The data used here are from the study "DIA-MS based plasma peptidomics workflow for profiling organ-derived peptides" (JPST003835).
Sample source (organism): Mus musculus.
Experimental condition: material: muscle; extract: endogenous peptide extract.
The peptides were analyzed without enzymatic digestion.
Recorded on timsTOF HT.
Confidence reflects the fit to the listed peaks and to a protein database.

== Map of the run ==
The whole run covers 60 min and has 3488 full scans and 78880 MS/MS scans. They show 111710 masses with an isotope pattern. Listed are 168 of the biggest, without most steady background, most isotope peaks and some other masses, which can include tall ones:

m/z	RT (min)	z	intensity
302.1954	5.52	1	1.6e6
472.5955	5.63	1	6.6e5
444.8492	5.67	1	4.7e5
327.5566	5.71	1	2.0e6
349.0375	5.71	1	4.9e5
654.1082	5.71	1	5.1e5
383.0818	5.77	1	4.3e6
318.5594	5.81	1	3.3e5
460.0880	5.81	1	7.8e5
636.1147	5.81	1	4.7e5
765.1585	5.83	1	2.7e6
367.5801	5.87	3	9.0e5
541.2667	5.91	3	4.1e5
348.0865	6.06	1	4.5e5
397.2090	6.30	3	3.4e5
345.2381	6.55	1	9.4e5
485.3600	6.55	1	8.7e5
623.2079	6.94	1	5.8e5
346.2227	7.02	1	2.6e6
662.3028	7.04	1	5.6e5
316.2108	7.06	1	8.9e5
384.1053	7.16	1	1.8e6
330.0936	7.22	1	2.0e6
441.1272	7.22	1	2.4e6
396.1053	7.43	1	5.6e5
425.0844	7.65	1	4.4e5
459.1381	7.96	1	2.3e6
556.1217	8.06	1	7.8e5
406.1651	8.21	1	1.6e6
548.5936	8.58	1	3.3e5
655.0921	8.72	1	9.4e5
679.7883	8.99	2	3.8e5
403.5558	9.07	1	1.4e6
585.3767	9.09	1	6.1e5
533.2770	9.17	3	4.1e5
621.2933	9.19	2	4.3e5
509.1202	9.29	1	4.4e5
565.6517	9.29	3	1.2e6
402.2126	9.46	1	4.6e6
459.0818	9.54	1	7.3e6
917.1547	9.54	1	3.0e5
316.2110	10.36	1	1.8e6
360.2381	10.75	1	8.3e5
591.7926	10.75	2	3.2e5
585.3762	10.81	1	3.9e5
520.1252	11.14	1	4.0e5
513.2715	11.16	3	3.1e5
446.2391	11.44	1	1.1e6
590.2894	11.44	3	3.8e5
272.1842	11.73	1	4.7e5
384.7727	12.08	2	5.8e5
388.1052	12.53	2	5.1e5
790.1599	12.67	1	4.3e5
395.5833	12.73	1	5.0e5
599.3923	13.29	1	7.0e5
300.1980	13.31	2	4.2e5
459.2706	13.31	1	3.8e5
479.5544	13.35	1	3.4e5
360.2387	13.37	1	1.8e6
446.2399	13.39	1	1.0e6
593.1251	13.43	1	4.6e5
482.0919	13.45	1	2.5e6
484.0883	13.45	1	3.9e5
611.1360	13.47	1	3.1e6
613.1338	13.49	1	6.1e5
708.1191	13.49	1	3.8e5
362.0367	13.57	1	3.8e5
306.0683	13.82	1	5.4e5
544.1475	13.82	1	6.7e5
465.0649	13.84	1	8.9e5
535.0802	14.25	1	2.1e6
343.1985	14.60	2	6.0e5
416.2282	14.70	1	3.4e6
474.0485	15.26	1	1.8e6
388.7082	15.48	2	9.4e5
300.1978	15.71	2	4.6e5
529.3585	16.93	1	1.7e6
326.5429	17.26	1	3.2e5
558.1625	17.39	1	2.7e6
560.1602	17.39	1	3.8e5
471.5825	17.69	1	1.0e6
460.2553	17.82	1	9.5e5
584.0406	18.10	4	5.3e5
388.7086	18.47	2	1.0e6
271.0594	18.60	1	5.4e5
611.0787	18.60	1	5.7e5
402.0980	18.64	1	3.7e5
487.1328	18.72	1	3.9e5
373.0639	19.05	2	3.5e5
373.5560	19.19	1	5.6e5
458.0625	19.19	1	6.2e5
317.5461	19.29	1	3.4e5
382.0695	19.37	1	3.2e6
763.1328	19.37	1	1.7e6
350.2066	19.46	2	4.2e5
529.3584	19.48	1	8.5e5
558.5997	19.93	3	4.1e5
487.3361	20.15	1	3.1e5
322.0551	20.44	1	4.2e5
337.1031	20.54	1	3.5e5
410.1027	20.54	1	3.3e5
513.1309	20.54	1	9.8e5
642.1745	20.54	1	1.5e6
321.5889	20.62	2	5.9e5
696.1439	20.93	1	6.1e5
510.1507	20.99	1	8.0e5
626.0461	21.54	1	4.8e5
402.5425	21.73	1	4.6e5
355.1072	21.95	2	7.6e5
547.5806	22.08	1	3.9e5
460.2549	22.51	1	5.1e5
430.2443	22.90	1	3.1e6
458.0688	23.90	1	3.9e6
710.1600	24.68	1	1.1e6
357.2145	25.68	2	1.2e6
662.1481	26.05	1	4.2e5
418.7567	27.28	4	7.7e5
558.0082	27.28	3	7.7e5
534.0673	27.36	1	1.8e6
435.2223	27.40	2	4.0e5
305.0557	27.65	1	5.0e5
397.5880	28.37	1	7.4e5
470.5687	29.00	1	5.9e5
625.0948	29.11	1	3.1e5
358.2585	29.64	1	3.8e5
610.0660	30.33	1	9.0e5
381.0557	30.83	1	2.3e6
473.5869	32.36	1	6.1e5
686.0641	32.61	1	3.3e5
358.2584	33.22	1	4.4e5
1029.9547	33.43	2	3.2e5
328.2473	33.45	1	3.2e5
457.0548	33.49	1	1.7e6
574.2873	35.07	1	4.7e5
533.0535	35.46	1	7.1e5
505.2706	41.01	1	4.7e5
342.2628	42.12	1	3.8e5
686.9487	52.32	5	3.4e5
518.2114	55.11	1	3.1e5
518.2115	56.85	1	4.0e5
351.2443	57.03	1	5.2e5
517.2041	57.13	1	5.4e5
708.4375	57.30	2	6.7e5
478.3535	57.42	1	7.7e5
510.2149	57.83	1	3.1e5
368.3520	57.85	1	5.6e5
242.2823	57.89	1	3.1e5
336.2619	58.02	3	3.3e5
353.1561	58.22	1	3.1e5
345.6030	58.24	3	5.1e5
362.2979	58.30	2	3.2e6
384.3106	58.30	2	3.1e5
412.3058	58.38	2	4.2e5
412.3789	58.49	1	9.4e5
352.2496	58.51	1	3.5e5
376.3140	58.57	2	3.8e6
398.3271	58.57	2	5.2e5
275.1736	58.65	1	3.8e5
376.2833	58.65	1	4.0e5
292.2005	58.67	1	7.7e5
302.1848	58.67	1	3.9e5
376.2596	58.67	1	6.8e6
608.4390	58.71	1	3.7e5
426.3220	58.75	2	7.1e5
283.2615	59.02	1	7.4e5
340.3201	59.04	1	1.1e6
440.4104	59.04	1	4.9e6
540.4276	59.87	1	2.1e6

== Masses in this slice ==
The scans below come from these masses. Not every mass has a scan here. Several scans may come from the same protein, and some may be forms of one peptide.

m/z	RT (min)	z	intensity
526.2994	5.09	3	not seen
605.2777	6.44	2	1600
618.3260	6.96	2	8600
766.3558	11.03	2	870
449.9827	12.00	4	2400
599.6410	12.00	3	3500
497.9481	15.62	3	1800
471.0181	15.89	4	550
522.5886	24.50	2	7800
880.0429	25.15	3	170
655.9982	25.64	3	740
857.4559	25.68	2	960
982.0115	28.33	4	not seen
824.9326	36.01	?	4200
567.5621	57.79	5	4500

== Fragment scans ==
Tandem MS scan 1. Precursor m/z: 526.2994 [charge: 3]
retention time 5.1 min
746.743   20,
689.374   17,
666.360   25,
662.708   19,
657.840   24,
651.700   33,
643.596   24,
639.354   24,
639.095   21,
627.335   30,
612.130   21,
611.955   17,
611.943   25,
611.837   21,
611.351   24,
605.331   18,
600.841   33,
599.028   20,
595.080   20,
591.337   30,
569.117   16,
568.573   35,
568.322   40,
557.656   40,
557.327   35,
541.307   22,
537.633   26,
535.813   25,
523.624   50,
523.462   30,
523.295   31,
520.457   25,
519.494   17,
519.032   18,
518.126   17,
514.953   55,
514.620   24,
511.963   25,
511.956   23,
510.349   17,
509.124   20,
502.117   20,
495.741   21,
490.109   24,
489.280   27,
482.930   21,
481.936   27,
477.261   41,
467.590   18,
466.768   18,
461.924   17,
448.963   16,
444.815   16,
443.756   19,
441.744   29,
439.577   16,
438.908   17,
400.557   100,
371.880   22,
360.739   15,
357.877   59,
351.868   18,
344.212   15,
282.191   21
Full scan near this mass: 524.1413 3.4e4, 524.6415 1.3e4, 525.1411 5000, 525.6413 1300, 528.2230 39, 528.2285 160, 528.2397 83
Peak labels: 639.354 = b7, 477.261 = b10^2 +KGE, 541.307 = b11^2 +K, 611.351 = a7
Peptide matches:
1. LKGDAGPKGEKGHIGL: 0.40
Protein: Collagen type V alpha 3 chain (Col5a3, Q9JLI2), if the peptide is right

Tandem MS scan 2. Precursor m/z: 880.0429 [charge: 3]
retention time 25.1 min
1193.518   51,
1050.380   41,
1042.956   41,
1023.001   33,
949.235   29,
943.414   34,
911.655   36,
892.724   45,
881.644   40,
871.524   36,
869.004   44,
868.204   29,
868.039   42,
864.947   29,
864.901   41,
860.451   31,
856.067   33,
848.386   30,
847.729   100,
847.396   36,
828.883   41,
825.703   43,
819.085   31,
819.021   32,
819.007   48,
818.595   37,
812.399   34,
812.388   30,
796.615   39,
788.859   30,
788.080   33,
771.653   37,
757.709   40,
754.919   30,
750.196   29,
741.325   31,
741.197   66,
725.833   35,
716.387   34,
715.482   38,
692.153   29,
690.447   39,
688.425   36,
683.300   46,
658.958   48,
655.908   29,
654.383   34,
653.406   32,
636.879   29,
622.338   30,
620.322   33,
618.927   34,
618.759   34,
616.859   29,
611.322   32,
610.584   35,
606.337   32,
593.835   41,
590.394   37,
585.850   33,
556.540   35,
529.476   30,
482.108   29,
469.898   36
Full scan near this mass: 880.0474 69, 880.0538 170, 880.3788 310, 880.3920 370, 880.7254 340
Peak labels: nothing assigned
Peptide matches: no peptide assigned

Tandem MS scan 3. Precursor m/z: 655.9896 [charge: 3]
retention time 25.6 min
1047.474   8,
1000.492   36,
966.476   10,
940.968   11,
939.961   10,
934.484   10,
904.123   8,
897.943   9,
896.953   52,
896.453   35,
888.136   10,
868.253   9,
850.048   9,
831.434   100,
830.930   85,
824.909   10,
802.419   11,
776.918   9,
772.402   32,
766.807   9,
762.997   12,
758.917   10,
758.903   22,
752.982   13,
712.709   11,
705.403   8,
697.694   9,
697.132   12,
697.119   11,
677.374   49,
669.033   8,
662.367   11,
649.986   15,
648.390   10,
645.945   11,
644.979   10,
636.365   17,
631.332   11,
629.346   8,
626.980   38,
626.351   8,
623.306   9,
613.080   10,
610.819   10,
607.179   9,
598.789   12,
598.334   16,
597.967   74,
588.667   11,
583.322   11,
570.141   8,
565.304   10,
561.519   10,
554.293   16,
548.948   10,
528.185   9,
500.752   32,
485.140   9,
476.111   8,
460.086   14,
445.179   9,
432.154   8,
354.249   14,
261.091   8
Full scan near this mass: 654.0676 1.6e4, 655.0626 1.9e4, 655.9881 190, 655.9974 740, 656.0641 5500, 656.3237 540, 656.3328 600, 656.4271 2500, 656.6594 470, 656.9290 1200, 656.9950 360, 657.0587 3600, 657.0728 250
Peak labels: 598.334 = y4, 772.402 = y6 +SS, 1000.492 = y8 +PM, 500.752 = y8^2, 677.374 = y11^2 +PKK, 758.903 = y12^2 +Y, 802.419 = y13^2 +S, 830.930 = y14^2 +G, 554.293 = y14^3, 896.453 = y15^2 +M, 597.967 = y15^3, 939.961 = y16^2 +S, 626.980 = y16^3, 966.476 = b9, 432.154 = b5-H2O, 649.986 = parent-H2O^3, 354.249 = internal PKK, 831.434 = y14^2+i, 896.953 = y15^2+i
Peptide matches:
1. SSMGSYPKKPMSSYLRF: 0.99
Protein: Transcription factor A, mitochondrial (Tfam, P40630)

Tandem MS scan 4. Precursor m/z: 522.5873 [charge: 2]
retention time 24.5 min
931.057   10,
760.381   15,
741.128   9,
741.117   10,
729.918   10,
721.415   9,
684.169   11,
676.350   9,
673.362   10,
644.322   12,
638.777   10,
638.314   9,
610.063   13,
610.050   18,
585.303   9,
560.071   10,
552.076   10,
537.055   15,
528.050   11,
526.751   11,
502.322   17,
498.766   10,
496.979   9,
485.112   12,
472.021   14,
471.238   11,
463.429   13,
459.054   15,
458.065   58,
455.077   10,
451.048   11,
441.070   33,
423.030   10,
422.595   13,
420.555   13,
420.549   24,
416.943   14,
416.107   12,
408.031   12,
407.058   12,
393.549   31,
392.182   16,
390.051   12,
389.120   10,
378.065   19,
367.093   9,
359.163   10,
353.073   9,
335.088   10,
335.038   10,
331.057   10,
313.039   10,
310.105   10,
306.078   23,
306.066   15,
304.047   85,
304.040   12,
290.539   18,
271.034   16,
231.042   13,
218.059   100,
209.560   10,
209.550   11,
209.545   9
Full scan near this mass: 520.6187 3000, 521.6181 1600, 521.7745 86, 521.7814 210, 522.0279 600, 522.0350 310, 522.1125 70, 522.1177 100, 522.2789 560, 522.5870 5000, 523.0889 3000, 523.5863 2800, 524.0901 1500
Peak labels: nothing assigned
Peptide matches: unassigned

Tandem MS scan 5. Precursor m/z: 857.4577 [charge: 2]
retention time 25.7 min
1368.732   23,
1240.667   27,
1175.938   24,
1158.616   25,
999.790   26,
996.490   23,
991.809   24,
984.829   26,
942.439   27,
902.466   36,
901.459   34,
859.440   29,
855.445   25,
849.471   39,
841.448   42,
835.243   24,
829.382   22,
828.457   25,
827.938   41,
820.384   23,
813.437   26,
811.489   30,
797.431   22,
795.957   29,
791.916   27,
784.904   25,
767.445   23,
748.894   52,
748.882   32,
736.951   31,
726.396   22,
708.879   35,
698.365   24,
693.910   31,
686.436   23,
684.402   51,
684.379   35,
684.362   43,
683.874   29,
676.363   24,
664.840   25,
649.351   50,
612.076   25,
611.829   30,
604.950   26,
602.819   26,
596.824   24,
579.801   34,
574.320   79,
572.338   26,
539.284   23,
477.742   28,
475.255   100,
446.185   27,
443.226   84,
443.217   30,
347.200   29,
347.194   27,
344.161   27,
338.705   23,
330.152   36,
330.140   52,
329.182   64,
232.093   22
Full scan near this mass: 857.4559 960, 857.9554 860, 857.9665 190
Peak labels: 347.194 = y3 +QSI, 475.255 = y5 +GA, 574.320 = y6 +V, 901.459 = y9 +PET, 1158.616 = y11 +KE, 579.801 = y11^2, 330.140 = b3 +NSQ, 443.226 = b4 +I, 684.402 = b6 +LK, 813.437 = b7 +E, 684.362 = b13^2, 791.916 = b15^2 +QS, 329.182 = y3-H2O, 683.874 = y13-H2O^2, 684.379 = y13-NH3^2, 539.284 = b5-NH3, 611.829 = b11-NH3^2, 902.466 = y9+i
Peptide matches:
1. NSQILKEPETVGAQSI: 0.99
Protein: Pericentriolar material 1 protein (Pcm1, Q9R0L6)

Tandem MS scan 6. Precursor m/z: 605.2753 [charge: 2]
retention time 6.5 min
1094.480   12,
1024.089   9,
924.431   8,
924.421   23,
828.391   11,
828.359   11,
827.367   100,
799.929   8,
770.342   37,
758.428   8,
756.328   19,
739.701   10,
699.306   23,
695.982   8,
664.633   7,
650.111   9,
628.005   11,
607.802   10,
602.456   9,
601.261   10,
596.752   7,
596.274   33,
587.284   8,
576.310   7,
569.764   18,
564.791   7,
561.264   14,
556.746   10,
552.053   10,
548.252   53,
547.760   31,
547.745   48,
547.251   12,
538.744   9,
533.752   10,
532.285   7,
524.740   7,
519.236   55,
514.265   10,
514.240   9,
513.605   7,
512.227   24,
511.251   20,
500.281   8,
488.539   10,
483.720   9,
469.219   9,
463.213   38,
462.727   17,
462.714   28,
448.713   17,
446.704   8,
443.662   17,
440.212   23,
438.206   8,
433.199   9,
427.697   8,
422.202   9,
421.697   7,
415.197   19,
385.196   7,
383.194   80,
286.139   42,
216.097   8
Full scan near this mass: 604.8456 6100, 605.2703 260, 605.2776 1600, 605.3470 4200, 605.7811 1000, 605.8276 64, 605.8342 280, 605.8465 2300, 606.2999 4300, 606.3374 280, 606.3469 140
Peak labels: 699.306 = y6, 827.367 = y7 +Q, 924.421 = y8 +P, 286.139 = b3 +VEG, 383.194 = b4 +P, 511.251 = b5 +Q, 1094.480 = b10, 438.206 = y4-H2O, 596.274 = parent-H2O^2, 596.752 = parent-NH3^2
Peptide matches:
1. VEGPQENENPP: 0.30
Protein: NAD glycohydrolase translocation F5/8 type C domain-containing protein (Q3TZU4), if the peptide is right

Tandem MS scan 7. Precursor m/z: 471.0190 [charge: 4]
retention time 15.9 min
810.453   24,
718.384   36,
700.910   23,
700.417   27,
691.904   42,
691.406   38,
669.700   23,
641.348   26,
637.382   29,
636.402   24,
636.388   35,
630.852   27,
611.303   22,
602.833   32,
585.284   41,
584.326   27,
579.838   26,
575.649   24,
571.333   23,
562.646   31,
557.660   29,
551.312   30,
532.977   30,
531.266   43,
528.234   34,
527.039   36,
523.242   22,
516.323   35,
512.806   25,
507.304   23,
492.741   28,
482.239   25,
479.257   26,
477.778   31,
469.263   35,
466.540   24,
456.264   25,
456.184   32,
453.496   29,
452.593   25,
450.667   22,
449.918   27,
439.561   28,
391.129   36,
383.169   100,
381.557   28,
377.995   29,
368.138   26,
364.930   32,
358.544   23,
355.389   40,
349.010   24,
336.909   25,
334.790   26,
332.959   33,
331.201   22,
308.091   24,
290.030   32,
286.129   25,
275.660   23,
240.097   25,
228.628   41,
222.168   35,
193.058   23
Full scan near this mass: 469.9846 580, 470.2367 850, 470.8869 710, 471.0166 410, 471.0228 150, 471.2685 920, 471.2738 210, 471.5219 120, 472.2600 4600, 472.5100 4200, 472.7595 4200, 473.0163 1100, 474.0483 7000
Peak labels: 579.838 = y10^2, 636.388 = y11^2 +I, 700.417 = y12^2 +Q, 383.169 = b5, 482.239 = b6 +V, 718.384 = b14^2, 479.257 = b14^3, 507.304 = y9-NH3^2, 571.333 = y10-NH3^2, 691.406 = y12-H2O^2, 691.904 = y12-NH3^2, 602.833 = b12-NH3^2
Peptide matches:
1. PGGGNVQIQNKKVDISKV: 0.90
Protein: Microtubule-associated protein 4 (Map4, P27546)

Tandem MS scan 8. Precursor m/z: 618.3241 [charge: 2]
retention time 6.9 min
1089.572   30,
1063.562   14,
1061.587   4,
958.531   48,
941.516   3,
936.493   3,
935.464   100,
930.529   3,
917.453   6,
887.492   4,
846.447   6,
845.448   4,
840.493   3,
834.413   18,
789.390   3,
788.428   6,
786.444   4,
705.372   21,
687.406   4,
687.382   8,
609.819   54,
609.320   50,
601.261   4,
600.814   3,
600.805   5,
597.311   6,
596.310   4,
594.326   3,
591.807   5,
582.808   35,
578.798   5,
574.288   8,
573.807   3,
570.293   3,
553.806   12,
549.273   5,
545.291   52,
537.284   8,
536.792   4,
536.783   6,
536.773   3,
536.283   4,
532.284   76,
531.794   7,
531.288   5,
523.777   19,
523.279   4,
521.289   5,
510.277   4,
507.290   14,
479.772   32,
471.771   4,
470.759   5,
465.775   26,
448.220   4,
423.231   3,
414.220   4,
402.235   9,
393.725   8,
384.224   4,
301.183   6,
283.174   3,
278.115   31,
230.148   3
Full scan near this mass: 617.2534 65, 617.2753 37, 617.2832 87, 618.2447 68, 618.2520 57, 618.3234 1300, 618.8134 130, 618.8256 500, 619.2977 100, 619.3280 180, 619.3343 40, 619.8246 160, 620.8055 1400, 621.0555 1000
Peak labels: 278.115 = y2 +MQ, 448.220 = y4 +GI, 549.273 = y5 +T, 705.372 = y6 +R, 834.413 = y7 +E, 935.464 = y8 +T, 1063.562 = y9 +K, 532.284 = y9^2, 582.808 = y10^2 +T, 301.183 = b3 +ATK, 402.235 = b4 +T, 687.382 = b6 +ER, 788.428 = b7 +T, 845.448 = b8 +G, 423.231 = b8^2, 958.531 = b9 +I, 479.772 = b9^2, 1089.572 = b10 +M, 545.291 = b10^2, 917.453 = y8-H2O, 523.279 = y9-H2O^2, 523.777 = y9-NH3^2, 573.807 = y10-H2O^2, 574.288 = y10-NH3^2, 283.174 = b3-H2O, 384.224 = b4-H2O, 414.220 = b8-H2O^2, 941.516 = b9-NH3, 470.759 = b9-H2O^2, 536.283 = b10-H2O^2, 536.773 = b10-NH3^2, 609.320 = parent-H2O^2, 609.819 = parent-NH3^2
Peptide matches:
1. ATKTERTGIMQ: 0.99
Protein: Phosphorylase b kinase regulatory subunit alpha, skeletal muscle isoform (Phka1, P18826)

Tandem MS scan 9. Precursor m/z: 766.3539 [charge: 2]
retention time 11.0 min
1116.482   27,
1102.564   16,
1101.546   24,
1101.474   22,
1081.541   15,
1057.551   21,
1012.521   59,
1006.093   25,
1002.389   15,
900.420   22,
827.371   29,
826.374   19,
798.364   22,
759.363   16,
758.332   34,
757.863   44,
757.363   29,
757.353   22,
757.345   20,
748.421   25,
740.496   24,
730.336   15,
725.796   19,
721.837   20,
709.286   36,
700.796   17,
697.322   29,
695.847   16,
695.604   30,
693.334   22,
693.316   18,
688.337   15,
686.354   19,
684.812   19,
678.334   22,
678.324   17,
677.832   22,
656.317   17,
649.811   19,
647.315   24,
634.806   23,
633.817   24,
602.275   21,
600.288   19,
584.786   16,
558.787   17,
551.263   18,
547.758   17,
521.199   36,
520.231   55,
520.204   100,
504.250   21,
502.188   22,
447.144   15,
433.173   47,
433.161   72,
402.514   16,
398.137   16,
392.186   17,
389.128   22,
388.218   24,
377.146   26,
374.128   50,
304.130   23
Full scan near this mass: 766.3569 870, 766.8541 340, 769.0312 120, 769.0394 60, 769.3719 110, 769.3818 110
Peak labels: 433.173 = y5, 520.204 = y6 +S, 1116.482 = y12, 697.322 = b8, 798.364 = b9 +T, 1012.521 = b11 +TL, 693.316 = b16^2, 502.188 = y6-H2O, 634.806 = y14-H2O^2, 678.324 = y15-H2O^2, 1081.541 = b12-H2O, 757.345 = parent-H2O^2
Peptide matches:
1. SASGLSGHTTLSGGGDQ: 0.90
Protein: Microtubule-associated protein 4 (Map4, P27546)

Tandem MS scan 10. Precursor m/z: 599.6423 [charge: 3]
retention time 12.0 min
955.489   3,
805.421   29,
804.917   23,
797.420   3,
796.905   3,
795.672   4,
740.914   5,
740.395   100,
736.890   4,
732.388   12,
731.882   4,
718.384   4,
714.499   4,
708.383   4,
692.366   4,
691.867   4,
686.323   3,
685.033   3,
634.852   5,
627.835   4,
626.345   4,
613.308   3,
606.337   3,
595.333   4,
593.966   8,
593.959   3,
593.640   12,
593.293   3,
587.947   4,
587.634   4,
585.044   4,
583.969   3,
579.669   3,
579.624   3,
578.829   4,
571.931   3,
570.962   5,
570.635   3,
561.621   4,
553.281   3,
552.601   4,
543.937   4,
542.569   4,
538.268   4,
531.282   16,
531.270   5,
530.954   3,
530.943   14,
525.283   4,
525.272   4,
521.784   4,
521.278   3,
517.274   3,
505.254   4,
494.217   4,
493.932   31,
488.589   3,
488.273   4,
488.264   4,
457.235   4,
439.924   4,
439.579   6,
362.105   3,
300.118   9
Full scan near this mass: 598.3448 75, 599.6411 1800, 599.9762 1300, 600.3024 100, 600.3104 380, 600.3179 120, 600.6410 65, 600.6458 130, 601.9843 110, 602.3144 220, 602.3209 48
Peak labels: 686.323 = y5, 457.235 = y7^2 +AR, 521.278 = y8^2 +K, 634.852 = y10^2 +NL, 691.867 = y11^2 +N, 740.395 = y12^2 +P, 493.932 = y12^3, 804.917 = y13^2 +E, 955.489 = b9, 613.308 = b11^2 +RN, 731.882 = y12-NH3^2, 300.118 = b3-H2O, 593.640 = parent-H2O^3, 593.966 = parent-NH3^3, 505.254 = internal RNSF, 521.784 = y8^2+i, 692.366 = y11^2+i, 805.421 = y13^2+i
Peptide matches:
1. STEPNNLKARNSFRY: 0.99
Protein: Large ribosomal subunit protein eL28 (Rpl28, P41105)

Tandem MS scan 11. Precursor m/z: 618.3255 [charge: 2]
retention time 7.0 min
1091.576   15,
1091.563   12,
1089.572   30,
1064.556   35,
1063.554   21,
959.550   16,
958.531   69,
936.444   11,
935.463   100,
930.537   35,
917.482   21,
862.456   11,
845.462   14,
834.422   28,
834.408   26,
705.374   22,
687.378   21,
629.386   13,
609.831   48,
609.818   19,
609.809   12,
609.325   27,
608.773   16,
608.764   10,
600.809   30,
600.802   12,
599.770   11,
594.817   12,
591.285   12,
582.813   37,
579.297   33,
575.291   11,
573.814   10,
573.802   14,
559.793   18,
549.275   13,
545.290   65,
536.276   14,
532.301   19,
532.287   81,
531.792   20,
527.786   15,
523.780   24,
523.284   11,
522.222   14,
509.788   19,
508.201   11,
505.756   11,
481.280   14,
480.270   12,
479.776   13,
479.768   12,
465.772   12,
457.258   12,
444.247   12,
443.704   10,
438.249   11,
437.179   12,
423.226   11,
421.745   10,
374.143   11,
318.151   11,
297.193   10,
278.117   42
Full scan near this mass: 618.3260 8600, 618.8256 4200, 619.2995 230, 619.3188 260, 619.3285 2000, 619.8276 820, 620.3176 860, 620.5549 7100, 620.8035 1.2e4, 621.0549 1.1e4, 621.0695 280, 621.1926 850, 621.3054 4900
The same precursor as scan 8 and at about the same time. Shared peaks include scan 8's y2, y5, y6, y7, y8, y9, y9^2 and y10^2.
Peak labels: 278.117 = y2 +MQ, 549.275 = y5 +TGI, 705.374 = y6 +R, 834.408 = y7 +E, 935.463 = y8 +T, 1063.554 = y9 +K, 532.287 = y9^2, 582.813 = y10^2 +T, 687.378 = b6, 845.462 = b8 +TG, 423.226 = b8^2, 958.531 = b9 +I, 479.768 = b9^2, 1089.572 = b10 +M, 545.290 = b10^2, 523.284 = y9-H2O^2, 573.802 = y10-H2O^2, 536.276 = b10-H2O^2, 930.537 = a9, 609.325 = parent-H2O^2, 609.809 = parent-NH3^2, 480.270 = b9^2+i
Peptide matches:
1. ATKTERTGIMQ: 0.99
Protein: Phosphorylase b kinase regulatory subunit alpha, skeletal muscle isoform (Phka1, P18826)

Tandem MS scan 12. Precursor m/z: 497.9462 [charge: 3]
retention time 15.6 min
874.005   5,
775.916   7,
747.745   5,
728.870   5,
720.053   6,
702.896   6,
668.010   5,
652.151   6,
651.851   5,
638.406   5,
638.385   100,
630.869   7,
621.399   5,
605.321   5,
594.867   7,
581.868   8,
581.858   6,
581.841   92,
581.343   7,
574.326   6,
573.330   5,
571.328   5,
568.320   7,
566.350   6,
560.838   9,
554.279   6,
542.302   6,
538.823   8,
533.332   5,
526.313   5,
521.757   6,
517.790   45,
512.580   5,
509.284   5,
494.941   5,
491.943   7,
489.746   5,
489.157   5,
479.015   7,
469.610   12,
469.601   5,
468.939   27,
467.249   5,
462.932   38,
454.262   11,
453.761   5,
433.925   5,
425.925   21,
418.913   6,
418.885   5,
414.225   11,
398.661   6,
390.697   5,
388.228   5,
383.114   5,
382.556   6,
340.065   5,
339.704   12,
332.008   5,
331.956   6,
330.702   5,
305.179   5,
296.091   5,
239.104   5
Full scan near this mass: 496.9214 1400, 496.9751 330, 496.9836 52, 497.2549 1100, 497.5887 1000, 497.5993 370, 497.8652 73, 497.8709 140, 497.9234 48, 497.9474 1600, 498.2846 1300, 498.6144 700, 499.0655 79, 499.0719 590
Peak labels: 339.704 = y5^2, 453.761 = y7^2 +VE, 517.790 = y8^2 +Q, 581.841 = y9^2 +K, 388.228 = y9^3, 638.385 = y10^2 +I, 425.925 = y10^3, 702.896 = y11^2 +E, 468.939 = y11^3, 330.702 = y5-H2O^2, 509.284 = y8-NH3^2, 573.330 = y9-NH3^2, 568.320 = b5-H2O, 491.943 = parent-H2O^3
Peptide matches:
1. SEIKQVEFRRLS: 0.99
Protein: Phosphorylase b kinase regulatory subunit alpha, skeletal muscle isoform (Phka1, P18826)

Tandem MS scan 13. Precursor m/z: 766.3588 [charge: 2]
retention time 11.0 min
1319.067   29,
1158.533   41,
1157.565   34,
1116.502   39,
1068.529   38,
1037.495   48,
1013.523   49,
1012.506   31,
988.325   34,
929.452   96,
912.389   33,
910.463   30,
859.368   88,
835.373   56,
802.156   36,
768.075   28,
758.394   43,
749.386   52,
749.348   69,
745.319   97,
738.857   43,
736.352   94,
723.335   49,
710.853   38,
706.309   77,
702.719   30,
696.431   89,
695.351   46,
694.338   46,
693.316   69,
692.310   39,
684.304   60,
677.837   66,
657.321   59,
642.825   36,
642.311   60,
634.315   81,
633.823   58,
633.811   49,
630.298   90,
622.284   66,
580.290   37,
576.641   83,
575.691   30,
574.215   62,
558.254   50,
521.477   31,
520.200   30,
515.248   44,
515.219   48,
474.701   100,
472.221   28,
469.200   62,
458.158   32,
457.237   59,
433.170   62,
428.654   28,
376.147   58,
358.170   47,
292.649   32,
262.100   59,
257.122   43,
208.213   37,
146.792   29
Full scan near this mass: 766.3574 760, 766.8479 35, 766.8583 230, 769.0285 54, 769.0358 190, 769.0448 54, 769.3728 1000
The same precursor as scan 9 and at about the same time. Shared peaks include scan 9's b11, b16^2, y5, y6 and y12.
Peak labels: 262.100 = y2 +DQ, 376.147 = y4 +GG, 433.170 = y5 +G, 520.200 = y6 +S, 835.373 = y9 +TTL, 1116.502 = y12 +SGH, 1012.506 = b11, 693.316 = b16^2, 684.304 = b16-H2O^2
Peptide matches:
1. SASGLSGHTTLSGGGDQ: 0.90
Protein: Microtubule-associated protein 4 (Map4, P27546)

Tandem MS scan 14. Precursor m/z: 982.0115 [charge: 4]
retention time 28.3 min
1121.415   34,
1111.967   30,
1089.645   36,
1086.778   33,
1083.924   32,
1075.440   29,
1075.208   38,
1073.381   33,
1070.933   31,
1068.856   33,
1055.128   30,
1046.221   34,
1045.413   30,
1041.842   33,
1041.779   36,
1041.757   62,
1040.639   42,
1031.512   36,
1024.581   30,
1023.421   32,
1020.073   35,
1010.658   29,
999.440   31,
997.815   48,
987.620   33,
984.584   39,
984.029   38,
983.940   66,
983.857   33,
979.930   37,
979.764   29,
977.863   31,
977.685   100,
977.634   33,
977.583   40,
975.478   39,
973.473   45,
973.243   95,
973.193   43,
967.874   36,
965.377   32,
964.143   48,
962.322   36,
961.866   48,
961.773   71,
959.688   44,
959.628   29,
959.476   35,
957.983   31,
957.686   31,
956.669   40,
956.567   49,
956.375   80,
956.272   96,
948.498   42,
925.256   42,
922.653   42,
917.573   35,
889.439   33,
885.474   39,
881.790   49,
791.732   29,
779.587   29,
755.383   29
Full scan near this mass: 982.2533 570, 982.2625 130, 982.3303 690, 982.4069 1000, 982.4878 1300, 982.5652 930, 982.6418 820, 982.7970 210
Peak labels: nothing assigned
Peptide matches: no peptide assigned

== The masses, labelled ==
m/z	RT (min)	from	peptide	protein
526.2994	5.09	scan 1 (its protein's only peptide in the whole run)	LKGDAGPKGEKGHIGL (only a guess)	Col5a3, if the peptide is right (rests on one peptide)
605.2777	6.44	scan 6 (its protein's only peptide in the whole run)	VEGPQENENPP (only a guess)	NAD glycohydrolase translocation F5/8 type C domain-containing protein (Q3TZU4), if the peptide is right (rests on one peptide)
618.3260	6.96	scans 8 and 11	ATKTERTGIMQ	Phka1
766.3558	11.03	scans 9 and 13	SASGLSGHTTLSGGGDQ	Map4
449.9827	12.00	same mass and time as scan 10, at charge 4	STEPNNLKARNSFRY	Rpl28
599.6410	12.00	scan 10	STEPNNLKARNSFRY	Rpl28
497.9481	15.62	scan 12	SEIKQVEFRRLS	Phka1
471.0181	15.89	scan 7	PGGGNVQIQNKKVDISKV	Map4
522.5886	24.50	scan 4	no label	-
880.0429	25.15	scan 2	no label	-
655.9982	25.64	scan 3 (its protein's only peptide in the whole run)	SSMGSYPKKPMSSYLRF	Tfam (rests on one peptide)
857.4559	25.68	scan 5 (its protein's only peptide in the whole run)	NSQILKEPETVGAQSI	Pcm1 (rests on one peptide)
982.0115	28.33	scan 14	no label	-
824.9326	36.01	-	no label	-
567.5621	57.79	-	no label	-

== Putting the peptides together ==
- Scans 7, 9 and 13: 2 peptides of Microtubule-associated protein 4 (Map4, P27546). These scans cover residues 991-1008 and 1094-1110 of its 1125 residues.
- Scans 8, 11 and 12: 2 peptides of Phosphorylase b kinase regulatory subunit alpha, skeletal muscle isoform (Phka1, P18826). These scans cover residues 995-1005 and 1008-1019 of its 1241 residues.